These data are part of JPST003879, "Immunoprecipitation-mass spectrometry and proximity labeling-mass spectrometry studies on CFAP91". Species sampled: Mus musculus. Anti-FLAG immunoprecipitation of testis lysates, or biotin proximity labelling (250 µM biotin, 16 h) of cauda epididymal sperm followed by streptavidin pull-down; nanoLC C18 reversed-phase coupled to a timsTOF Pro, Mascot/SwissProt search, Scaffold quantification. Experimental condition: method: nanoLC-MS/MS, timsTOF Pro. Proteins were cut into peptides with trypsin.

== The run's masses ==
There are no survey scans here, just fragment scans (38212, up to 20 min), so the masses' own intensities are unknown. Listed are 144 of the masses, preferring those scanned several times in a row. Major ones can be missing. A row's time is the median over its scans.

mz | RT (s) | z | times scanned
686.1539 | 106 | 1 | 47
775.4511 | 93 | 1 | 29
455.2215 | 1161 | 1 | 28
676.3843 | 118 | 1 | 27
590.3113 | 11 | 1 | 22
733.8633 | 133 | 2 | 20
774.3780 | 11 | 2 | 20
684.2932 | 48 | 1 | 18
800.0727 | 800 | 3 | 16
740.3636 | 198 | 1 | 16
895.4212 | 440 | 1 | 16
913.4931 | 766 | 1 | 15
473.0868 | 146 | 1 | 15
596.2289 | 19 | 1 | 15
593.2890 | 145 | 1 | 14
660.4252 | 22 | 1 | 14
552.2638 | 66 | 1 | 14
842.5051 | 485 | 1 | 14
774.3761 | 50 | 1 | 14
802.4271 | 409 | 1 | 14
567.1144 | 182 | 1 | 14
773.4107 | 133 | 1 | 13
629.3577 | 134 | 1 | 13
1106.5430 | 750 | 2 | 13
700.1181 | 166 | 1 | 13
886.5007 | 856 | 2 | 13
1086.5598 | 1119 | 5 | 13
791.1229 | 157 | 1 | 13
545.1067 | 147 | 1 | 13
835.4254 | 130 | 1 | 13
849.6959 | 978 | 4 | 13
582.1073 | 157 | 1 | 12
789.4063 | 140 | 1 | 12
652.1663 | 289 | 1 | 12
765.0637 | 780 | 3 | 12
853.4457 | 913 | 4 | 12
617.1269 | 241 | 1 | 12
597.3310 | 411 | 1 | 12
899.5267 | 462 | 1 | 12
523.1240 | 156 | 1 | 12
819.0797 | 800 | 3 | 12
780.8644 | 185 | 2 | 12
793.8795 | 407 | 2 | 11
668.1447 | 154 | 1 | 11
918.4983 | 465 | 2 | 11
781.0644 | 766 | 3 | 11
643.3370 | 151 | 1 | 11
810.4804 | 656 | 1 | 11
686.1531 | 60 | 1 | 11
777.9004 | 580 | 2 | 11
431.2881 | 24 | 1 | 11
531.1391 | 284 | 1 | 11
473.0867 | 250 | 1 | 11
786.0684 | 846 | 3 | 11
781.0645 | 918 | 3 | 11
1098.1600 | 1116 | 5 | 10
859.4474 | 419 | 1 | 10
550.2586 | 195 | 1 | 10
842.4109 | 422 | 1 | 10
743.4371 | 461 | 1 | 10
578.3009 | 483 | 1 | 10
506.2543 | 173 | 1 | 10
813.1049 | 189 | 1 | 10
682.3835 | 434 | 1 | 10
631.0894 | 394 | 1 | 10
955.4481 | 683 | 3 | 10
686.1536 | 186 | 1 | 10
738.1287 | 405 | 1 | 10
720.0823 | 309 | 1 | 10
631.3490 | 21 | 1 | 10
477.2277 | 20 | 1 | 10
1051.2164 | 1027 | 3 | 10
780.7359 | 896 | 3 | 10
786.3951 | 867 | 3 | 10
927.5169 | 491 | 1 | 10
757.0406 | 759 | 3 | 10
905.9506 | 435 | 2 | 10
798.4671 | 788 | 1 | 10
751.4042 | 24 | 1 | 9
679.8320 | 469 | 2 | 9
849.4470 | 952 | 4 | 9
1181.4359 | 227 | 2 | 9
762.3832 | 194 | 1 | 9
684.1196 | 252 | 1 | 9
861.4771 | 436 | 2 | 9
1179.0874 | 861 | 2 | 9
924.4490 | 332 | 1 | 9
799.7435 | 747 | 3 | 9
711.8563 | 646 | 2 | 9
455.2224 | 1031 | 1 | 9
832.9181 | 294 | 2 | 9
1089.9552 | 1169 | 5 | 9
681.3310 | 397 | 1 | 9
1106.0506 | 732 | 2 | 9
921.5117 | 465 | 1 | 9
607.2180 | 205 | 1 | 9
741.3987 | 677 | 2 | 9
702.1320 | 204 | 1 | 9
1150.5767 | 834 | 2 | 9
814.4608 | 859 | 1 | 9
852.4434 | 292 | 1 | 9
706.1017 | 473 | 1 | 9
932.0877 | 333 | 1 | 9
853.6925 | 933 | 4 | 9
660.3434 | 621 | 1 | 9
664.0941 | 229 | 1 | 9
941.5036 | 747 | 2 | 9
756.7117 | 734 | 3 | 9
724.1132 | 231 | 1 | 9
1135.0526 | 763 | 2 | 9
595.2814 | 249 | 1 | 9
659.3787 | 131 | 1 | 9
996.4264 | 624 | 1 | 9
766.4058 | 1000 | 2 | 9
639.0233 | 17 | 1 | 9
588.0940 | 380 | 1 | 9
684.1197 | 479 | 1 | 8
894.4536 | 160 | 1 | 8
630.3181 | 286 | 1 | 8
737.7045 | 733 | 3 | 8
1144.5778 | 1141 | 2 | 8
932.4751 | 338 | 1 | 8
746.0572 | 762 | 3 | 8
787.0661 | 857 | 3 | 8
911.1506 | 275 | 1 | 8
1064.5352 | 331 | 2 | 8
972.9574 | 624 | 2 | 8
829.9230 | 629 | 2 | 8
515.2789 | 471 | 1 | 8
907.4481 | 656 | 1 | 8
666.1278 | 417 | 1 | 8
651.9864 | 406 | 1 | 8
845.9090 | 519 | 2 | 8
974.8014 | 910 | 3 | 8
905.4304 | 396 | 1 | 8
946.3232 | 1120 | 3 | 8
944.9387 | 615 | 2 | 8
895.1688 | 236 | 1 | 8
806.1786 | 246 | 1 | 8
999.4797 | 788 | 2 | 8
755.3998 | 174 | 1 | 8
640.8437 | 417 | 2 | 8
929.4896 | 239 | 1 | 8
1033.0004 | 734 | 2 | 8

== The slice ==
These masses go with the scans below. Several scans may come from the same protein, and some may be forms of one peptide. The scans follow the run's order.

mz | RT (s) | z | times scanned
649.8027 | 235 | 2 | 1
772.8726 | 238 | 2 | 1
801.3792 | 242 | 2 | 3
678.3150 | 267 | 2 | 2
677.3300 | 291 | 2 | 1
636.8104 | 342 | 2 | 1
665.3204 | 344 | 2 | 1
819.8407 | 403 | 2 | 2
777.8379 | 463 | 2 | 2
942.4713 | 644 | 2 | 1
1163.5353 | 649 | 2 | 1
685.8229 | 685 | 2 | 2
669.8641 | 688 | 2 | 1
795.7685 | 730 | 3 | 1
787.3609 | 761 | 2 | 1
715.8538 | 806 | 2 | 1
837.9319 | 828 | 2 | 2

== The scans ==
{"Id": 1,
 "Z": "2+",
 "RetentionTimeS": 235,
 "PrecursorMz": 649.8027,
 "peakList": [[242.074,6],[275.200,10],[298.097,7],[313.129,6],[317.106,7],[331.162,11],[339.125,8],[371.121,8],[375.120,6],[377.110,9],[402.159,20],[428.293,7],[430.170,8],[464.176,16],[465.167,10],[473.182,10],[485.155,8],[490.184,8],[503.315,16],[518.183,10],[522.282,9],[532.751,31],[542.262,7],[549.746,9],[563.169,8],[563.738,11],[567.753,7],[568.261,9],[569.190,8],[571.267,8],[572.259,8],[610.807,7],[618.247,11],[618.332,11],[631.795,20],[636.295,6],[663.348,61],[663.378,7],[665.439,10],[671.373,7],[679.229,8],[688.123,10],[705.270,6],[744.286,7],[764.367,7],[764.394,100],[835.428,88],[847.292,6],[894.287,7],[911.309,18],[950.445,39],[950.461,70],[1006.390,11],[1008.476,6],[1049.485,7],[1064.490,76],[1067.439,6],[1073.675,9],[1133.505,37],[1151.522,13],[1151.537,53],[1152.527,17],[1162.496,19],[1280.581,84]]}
Fragment annotation:
503.315: y4
663.348: y5
764.394: y6
835.428: y7
950.461: y8
1064.490: y9
532.751: y9++
1151.537: y10
464.176: b4
911.309: b8
1133.505: y10-H2O
518.183: b5-NH3
618.247: b6-H2O
894.287: b8-NH3
1006.390: b9-H2O
567.753: b10-H2O++
317.106: internal-SND
377.110: internal-TC(+57.02)D
402.159: internal-NDAT
568.261: b10-H2O++ M+1
Plausible peptides: {"FSNDATC(+57.02)DIKK": 0.99}
Source protein: Pyruvate dehydrogenase E1 component subunit alpha, testis-specific form, mitochondrial (Pdha2, P35487)

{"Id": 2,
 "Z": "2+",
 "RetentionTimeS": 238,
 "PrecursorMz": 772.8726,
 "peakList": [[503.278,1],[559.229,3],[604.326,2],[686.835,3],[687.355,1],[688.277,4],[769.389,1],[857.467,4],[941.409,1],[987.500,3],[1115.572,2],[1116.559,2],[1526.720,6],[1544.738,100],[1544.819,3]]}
Fragment annotation:
503.278: y4
604.326: y5
857.467: y8
1115.572: y10
686.835: y12++
559.229: b5
688.277: b6
941.409: b9
1544.738: prec
Plausible peptides: {"GDEKEEGPVTEQVK": 0.90}
Source protein: Ataxin-2-like protein (Atxn2l, Q7TQH0)

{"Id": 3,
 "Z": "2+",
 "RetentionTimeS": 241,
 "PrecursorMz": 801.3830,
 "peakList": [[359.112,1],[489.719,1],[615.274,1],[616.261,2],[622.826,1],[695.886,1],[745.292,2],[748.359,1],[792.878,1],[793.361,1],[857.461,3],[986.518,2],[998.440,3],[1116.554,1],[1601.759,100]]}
Fragment annotation:
857.461: y8
986.518: y9
616.261: b5
745.292: b6
998.440: b9
792.878: prec-NH3++
1601.759: prec
Plausible peptides: {"(+57.02)-GDEKEEGPVTEQVK": 0.30, "none of these": 0.70}
Source protein: Ataxin-2-like protein (Atxn2l, Q7TQH0), if the peptide is right

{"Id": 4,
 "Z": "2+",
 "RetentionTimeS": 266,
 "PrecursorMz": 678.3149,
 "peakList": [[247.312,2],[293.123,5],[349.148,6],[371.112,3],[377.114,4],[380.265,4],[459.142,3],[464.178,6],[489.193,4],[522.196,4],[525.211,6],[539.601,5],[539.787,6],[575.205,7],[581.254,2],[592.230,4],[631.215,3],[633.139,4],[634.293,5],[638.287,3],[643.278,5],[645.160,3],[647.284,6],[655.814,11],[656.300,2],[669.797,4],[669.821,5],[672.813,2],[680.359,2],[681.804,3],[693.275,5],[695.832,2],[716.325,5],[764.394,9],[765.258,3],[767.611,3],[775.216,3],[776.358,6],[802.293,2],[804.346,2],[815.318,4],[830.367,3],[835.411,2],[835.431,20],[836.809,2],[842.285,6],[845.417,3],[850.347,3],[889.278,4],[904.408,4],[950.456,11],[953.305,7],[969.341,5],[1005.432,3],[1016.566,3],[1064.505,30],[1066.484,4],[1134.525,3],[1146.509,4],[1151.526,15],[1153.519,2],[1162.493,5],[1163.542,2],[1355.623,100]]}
Compared with scan 1, this peptide measures about 57.02 Da heavier. The peaks in common include that scan's y6, y7, y8, y9 and y10.
Fragment annotation:
764.394: y6
835.431: y7
950.456: y8
1064.505: y9
1151.526: y10
592.230: b5
693.275: b6
1134.525: y10-NH3
575.205: b5-NH3
669.797: prec-NH3++
1355.623: prec
377.114: internal-TC(+57.02)D
Plausible peptides: {"(+57.02)-FSNDATC(+57.02)DIKK": 0.85, "none of these": 0.15}
Source protein: Pyruvate dehydrogenase E1 component subunit alpha, testis-specific form, mitochondrial (Pdha2, P35487)

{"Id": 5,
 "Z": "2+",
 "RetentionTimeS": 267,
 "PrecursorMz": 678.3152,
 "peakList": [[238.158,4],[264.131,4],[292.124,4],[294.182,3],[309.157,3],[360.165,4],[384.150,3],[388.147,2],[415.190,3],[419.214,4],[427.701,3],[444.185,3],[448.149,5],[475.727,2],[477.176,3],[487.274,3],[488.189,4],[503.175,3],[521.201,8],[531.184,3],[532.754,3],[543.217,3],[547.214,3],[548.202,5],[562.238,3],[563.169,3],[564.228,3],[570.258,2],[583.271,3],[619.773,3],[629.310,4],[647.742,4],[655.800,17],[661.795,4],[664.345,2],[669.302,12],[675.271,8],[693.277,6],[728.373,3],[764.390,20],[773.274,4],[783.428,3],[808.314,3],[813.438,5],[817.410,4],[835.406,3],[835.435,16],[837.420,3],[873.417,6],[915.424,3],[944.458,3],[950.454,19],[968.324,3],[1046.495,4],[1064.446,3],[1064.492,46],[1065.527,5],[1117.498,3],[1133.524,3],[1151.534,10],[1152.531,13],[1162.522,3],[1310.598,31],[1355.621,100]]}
The same precursor as scan 4 and at about the same time. Shared peaks include that scan's b6, y6, y7, y8, y9 and y10.
Fragment annotation:
764.390: y6
835.435: y7
950.454: y8
475.727: y8++
1064.492: y9
532.754: y9++
1151.534: y10
292.124: b2
521.201: b4
693.277: b6
968.324: b8
817.410: y7-H2O
1046.495: y9-H2O
1133.524: y10-H2O
503.175: b4-H2O
675.271: b6-H2O
264.131: a2
669.302: prec-H2O++
1355.621: prec
448.149: internal-DATC(+57.02)
1152.531: y10 M+1
Plausible peptides: {"(+57.02)-FSNDATC(+57.02)DIKK": 0.80, "none of these": 0.20}
Source protein: Pyruvate dehydrogenase E1 component subunit alpha, testis-specific form, mitochondrial (Pdha2, P35487), if the peptide is right

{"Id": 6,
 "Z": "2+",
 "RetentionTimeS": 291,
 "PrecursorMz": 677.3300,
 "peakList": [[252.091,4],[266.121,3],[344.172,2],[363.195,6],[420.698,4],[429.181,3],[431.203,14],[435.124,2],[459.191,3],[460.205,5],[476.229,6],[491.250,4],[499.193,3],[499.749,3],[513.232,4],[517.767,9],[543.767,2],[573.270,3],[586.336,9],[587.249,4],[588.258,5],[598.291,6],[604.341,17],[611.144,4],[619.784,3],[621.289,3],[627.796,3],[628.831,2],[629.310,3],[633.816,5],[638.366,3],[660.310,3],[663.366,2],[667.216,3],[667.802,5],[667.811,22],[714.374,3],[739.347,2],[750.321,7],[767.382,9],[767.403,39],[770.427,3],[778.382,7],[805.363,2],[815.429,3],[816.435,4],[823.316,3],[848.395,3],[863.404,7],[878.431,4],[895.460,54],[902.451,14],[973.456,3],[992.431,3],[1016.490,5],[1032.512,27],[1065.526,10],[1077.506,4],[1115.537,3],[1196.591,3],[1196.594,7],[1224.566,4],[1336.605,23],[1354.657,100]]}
Fragment annotation:
363.195: y3
491.250: y4
604.341: y5
767.403: y6
895.460: y7
1032.512: y8
598.291: y9++
633.816: y10++
459.191: b4
587.249: b5
750.321: b6
863.404: b7
586.336: y5-H2O
878.431: y7-NH3
973.456: b8-H2O
431.203: a4
Plausible peptides: {"SAYHQYLQTSR": 0.99}
Source protein: Beta-gamma crystallin domain containing 3 (Crybg3, A0A338P6N4)

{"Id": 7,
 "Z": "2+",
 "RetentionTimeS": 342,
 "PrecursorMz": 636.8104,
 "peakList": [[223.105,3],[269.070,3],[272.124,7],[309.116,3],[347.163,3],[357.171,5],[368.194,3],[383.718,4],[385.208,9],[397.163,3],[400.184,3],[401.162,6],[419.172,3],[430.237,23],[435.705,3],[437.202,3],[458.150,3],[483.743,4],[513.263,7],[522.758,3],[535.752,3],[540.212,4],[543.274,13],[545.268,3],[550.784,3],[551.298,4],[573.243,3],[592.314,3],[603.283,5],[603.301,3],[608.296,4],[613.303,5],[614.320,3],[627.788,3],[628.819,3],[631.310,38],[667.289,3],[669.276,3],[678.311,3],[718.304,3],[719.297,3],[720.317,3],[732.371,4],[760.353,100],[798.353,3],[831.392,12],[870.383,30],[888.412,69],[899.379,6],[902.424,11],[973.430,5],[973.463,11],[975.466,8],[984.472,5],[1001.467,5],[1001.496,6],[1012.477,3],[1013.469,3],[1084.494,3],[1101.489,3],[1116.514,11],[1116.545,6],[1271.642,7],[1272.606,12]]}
Fragment annotation:
430.237: y4
631.310: y6
760.353: y7
888.412: y8
1001.496: y9
1116.514: y10
608.296: y11++
272.124: b3
385.208: b4
513.263: b5
613.303: y6-H2O
435.705: y8-H2O++
984.472: y9-NH3
1272.606: prec
Plausible peptides: {"GVDLQESNPASR": 0.99}
Source protein: Ras-related protein Rab-5C (Rab5c, P35278)

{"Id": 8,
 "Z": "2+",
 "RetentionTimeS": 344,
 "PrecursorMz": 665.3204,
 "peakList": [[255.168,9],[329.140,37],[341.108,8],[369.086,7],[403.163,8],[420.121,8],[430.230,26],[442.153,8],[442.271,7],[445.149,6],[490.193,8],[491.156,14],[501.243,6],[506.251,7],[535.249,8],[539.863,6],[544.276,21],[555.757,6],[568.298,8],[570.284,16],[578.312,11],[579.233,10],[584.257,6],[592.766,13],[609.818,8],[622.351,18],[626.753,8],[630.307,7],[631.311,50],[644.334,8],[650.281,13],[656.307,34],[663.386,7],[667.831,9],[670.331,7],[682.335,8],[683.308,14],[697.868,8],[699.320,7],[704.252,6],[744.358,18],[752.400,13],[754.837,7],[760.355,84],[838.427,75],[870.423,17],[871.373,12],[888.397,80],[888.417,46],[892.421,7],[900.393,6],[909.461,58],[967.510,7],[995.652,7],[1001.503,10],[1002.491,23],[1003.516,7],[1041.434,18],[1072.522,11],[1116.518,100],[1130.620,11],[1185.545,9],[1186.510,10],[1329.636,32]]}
Compared with scan 7, the neutral mass is about 57.02 Da heavier. The peaks in common include scan 7's y4, y6, y7, y8, y9 and y10. Shifted by that mass: scan 7's b3 to 329.140, b5 to 570.284.
Fragment annotation:
430.230: y4
544.276: y5
631.311: y6
760.355: y7
888.417: y8
1001.503: y9
501.243: y9++
1116.518: y10
329.140: b3
570.284: b5
699.320: b6
900.393: b8
870.423: y8-H2O
871.373: y8-NH3
656.307: prec-H2O++
1329.636: prec
Plausible peptides: {"(+57.02)-GVDLQESNPASR": 0.65, "none of these": 0.35}
Source protein: Ras-related protein Rab-5C (Rab5c, P35278), if the peptide is right

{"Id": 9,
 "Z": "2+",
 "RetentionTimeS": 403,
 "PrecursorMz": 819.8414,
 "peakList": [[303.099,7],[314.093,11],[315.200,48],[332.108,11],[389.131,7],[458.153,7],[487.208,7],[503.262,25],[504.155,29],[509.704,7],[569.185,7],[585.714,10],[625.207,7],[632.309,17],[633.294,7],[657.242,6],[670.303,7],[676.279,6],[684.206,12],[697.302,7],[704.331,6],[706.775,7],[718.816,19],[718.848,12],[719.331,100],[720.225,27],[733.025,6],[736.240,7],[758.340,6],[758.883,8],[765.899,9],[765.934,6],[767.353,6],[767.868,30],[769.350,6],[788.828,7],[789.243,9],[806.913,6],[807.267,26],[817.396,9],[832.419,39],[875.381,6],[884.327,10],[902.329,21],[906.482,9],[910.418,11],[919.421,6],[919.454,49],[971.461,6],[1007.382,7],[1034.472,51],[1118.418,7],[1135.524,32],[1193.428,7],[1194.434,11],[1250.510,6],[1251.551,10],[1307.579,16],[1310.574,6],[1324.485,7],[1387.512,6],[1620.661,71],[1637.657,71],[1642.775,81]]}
Fragment annotation:
315.200: y3
503.262: y5
632.309: y6
719.331: y7
832.419: y8
919.454: y9
1034.472: y10
1135.524: y11
1307.579: y13
718.816: y14++
332.108: b3
389.131: b4
504.155: b5
720.225: b7
807.267: b8
1007.382: b10
1193.428: b12
1324.485: b13
314.093: b3-H2O
789.243: b8-H2O
902.329: b9-H2O
1118.418: b11-H2O
Plausible peptides: {"DSEGDTDSISEGMPAK": 0.99}
Source protein: Beta-gamma crystallin domain containing 3 (Crybg3, A0A338P6N4)

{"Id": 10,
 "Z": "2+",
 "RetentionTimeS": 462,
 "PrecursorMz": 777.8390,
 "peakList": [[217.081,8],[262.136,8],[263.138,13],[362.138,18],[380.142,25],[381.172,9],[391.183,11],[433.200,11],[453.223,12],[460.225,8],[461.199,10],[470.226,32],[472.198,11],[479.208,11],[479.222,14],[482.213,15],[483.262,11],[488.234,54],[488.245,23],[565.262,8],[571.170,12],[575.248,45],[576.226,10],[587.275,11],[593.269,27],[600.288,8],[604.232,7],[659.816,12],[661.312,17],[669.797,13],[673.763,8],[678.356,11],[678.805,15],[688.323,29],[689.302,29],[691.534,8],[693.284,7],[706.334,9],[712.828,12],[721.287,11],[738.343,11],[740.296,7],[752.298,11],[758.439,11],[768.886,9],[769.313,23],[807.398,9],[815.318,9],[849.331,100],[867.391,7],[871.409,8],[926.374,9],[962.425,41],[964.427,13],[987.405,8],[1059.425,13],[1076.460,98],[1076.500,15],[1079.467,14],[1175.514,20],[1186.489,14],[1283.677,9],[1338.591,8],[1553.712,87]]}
Fragment annotation:
262.136: y2
391.183: y3
488.234: y4
689.302: y6
849.331: y7
962.425: y8
1076.460: y9
1175.514: y10
1338.591: y11
669.797: y11++
217.081: b2
380.142: b3
479.208: b4
706.334: b6
470.226: y4-H2O
1059.425: y9-NH3
362.138: b3-H2O
461.199: b4-H2O
575.248: b5-H2O
576.226: b5-NH3
688.323: b6-H2O
769.313: prec-NH3++
263.138: internal-YV
Plausible peptides: {"ESYVNLC(+57.02)SNPEDK": 0.99}
Source protein: Cullin-5 (Cul5, Q9D5V5)

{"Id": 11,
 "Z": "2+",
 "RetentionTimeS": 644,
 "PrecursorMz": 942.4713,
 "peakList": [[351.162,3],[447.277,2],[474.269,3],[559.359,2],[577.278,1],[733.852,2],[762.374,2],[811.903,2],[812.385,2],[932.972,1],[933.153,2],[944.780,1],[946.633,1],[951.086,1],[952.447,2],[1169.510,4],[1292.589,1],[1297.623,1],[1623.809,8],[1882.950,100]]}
Fragment annotation:
1169.510: y9
474.269: b5
1297.623: b12
Plausible peptides: {"VVGFALQAEMNHFHQR": 0.60, "none of these": 0.40}
Source protein: Sorting nexin-33 (Snx33, Q4VAA7), if the peptide is right

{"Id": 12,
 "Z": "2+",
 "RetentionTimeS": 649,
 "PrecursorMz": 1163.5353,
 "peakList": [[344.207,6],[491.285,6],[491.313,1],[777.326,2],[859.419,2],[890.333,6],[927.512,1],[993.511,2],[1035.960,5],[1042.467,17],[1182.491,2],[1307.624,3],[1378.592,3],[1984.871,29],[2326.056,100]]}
Fragment annotation:
491.285: y5
1307.624: y14
1984.871: y19
1042.467: y20++
859.419: b7
1378.592: b11
2326.056: prec
Plausible peptides: {"EIVPYQEC(+57.02)PDFGSGAGQSASVK": 0.90}
Source protein: Beta-gamma crystallin domain containing 3 (Crybg3, A0A338P6N4)

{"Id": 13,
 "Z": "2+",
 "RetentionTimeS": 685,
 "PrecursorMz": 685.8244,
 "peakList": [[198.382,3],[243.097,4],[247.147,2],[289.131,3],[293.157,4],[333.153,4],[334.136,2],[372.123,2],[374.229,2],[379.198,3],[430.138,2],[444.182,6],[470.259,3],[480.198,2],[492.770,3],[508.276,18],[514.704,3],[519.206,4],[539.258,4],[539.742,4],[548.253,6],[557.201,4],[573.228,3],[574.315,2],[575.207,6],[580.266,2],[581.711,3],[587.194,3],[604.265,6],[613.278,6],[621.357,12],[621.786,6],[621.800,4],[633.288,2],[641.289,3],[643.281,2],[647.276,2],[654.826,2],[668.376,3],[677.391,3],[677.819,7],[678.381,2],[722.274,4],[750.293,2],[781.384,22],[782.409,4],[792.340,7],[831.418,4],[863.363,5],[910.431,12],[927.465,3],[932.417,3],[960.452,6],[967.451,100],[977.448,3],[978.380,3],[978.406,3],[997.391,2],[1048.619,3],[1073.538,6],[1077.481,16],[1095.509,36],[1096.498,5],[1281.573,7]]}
Fragment annotation:
508.276: y4
621.357: y5
781.384: y6
910.431: y7
967.451: y8
1095.509: y9
548.253: y9++
621.800: y10++
750.293: b7
863.363: b8
978.406: b9
539.258: y9-H2O++
539.742: y9-NH3++
613.278: y10-NH3++
1281.573: y11-H2O
641.289: y11-H2O++
444.182: b5-NH3
573.228: b6-NH3
333.153: internal-GFQ
Plausible peptides: {"AGFQGEC(+57.02)IDFVK": 0.99}
Source protein: Beta-gamma crystallin domain containing 3 (Crybg3, A0A338P6N4)

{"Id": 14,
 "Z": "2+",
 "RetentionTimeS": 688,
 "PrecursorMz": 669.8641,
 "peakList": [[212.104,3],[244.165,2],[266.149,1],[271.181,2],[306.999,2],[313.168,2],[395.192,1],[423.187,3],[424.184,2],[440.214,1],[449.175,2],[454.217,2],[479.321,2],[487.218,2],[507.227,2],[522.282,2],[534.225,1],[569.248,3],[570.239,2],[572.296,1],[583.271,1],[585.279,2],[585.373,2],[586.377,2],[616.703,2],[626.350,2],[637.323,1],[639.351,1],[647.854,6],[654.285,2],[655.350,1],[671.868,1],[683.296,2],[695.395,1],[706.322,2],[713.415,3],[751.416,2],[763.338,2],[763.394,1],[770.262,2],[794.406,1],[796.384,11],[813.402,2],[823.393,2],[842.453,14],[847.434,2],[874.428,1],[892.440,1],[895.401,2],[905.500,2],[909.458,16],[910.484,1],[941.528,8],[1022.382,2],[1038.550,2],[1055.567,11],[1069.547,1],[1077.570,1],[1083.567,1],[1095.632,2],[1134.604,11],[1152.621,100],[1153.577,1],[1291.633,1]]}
Fragment annotation:
244.165: y2
713.415: y6
842.453: y7
941.528: y8
1055.567: y9
1152.621: y10
626.350: y11++
1038.550: y9-NH3
1134.604: y10-H2O
266.149: b3-H2O
212.104: internal-PN
440.214: internal-PNVE
Plausible peptides: {"SVPNVEELNIPK": 0.99}
Source protein: Beta-gamma crystallin domain containing 3 (Crybg3, A0A338P6N4)

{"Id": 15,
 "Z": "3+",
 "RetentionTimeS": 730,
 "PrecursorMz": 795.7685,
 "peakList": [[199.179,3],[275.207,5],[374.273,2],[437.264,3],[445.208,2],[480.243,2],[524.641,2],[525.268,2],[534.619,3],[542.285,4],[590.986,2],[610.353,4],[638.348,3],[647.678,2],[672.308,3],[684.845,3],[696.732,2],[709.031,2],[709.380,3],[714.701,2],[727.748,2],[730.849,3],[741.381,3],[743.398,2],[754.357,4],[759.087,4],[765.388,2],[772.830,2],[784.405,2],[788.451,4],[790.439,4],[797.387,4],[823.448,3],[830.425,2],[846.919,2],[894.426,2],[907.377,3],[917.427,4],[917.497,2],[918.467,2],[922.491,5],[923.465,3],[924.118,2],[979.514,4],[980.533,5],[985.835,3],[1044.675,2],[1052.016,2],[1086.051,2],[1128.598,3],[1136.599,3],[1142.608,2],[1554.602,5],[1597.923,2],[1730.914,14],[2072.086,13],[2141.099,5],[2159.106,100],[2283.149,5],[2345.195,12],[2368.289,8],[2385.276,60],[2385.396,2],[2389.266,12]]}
Fragment annotation:
275.207: y2
374.273: y3
788.451: y7
917.497: y8
1730.914: y15
922.491: y16++
979.514: y17++
2072.086: y18
2159.106: y19
1136.599: y20++
542.285: b5
2141.099: y19-H2O
525.268: b5-NH3
638.348: b6-NH3
199.179: a2
2385.276: prec
Plausible peptides: {"IISNNLSNIEELKEIDADVKK": 0.99}
Source protein: Pyruvate dehydrogenase E1 component subunit alpha, testis-specific form, mitochondrial (Pdha2, P35487)

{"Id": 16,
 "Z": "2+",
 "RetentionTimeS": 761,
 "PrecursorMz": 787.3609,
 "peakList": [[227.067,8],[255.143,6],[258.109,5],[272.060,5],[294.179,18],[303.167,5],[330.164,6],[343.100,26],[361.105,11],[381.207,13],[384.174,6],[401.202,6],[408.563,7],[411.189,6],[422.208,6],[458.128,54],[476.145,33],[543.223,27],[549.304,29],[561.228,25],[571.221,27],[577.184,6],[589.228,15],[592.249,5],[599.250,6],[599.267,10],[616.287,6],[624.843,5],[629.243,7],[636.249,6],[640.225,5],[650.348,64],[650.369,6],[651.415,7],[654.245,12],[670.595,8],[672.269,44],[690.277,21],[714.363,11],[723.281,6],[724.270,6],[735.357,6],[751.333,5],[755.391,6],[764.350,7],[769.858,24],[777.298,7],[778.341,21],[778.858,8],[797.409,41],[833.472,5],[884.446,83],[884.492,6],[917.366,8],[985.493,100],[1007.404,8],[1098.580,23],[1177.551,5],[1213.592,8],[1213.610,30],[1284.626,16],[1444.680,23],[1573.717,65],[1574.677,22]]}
Fragment annotation:
294.179: y2
381.207: y3
549.304: y5
650.348: y6
797.409: y7
884.446: y8
985.493: y9
1098.580: y10
1213.610: y11
1284.626: y12
1444.680: y13
476.145: b4
589.228: b5
690.277: b6
777.298: b7
458.128: b4-H2O
571.221: b5-H2O
672.269: b6-H2O
1007.404: b9-H2O
561.228: a5
778.858: prec-NH3++
1573.717: prec
330.164: internal-DLT
401.202: internal-ADLT
Plausible peptides: {"EC(+57.02)ADLTSFTPASFK": 0.99}
Source protein: Beta-gamma crystallin domain containing 3 (Crybg3, A0A338P6N4)

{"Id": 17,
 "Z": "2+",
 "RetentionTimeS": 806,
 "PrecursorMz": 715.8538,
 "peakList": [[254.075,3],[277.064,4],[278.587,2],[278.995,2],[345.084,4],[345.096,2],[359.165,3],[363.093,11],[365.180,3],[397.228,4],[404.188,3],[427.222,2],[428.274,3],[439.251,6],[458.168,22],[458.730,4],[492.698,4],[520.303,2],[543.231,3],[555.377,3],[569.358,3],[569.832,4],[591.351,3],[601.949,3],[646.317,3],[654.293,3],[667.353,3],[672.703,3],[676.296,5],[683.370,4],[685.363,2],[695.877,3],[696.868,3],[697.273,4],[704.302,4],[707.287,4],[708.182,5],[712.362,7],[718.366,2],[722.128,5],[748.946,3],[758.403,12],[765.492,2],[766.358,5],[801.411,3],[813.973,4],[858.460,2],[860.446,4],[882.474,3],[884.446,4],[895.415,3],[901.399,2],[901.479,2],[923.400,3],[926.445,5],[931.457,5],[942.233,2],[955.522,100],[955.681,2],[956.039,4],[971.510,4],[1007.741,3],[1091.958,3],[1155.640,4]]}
Fragment annotation:
404.188: y3
646.317: y5
858.460: y7
955.522: y8
1155.640: y10
363.093: b3
345.084: b3-H2O
458.168: b4-H2O
654.293: b6-H2O
439.251: internal-PVIE
712.362: internal-PVIELC(+57.02)
Plausible peptides: {"DC(+57.02)SIPVIELC(+57.02)PK": 0.90}
Source protein: Beta-gamma crystallin domain containing 3 (Crybg3, A0A338P6N4)

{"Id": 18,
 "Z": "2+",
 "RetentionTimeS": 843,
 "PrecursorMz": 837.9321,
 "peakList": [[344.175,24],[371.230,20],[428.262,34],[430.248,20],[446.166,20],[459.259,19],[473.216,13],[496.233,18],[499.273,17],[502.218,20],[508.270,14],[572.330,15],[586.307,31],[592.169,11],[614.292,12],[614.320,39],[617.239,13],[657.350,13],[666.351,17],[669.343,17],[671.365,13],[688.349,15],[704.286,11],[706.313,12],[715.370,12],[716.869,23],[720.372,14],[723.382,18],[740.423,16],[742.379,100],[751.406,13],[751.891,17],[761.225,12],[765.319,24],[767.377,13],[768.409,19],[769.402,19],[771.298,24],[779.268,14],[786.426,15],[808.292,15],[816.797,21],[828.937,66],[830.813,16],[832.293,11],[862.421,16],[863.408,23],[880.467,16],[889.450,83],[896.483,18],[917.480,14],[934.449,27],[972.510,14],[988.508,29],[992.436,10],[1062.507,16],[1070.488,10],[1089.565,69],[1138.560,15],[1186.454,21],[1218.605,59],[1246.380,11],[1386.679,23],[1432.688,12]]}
Fragment annotation:
428.262: y4
614.320: y6
742.379: y7
889.450: y8
988.508: y9
1089.565: y10
1218.605: y11
666.351: y12++
716.869: y13++
344.175: b3
586.307: b5
786.426: b7
657.350: y12-H2O++
669.343: b6-H2O
768.409: b7-H2O
1386.679: b13-NH3
828.937: prec-H2O++
Plausible peptides: {"LETLETVFQGEGVPR": 0.99}
Source protein: Beta-gamma crystallin domain containing 3 (Crybg3, A0A338P6N4)

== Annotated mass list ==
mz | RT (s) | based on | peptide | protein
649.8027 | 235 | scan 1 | FSNDATC(+57.02)DIKK | Pdha2
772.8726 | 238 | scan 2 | GDEKEEGPVTEQVK | Atxn2l
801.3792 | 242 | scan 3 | (+57.02)-GDEKEEGPVTEQVK (only a guess) | Atxn2l, if the peptide is right
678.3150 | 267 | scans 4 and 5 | (+57.02)-FSNDATC(+57.02)DIKK | Pdha2
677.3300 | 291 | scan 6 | SAYHQYLQTSR | Crybg3
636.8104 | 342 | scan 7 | GVDLQESNPASR | Rab5c
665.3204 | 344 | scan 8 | (+57.02)-GVDLQESNPASR (uncertain) | Rab5c, if the peptide is right
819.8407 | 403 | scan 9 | DSEGDTDSISEGMPAK | Crybg3
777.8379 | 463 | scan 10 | ESYVNLC(+57.02)SNPEDK | Cul5
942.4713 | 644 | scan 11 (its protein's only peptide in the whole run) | VVGFALQAEMNHFHQR (uncertain) | Snx33, if the peptide is right (rests on one peptide)
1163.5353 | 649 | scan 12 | EIVPYQEC(+57.02)PDFGSGAGQSASVK | Crybg3
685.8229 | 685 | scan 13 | AGFQGEC(+57.02)IDFVK | Crybg3
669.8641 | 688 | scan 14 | SVPNVEELNIPK | Crybg3
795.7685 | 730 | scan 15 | IISNNLSNIEELKEIDADVKK | Pdha2
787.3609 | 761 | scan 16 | EC(+57.02)ADLTSFTPASFK | Crybg3
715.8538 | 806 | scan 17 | DC(+57.02)SIPVIELC(+57.02)PK | Crybg3
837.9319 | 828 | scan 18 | LETLETVFQGEGVPR | Crybg3

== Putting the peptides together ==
- Scans 1, 4 and 15: 2 peptides of Pyruvate dehydrogenase E1 component subunit alpha, testis-specific form, mitochondrial (Pdha2, P35487). These scans cover residues 31-41 and 325-345 of its 391 residues. Scan 5 may belong here too.
- Scans 6, 9, 12, 13, 14, 16, 17 and 18: 8 peptides of Beta-gamma crystallin domain containing 3 (Crybg3, A0A338P6N4). These scans cover residues 1379-1415, 1729-1744, 2215-2225, 2365-2376, 2389-2400 and 2656-2681 of its 2952 residues.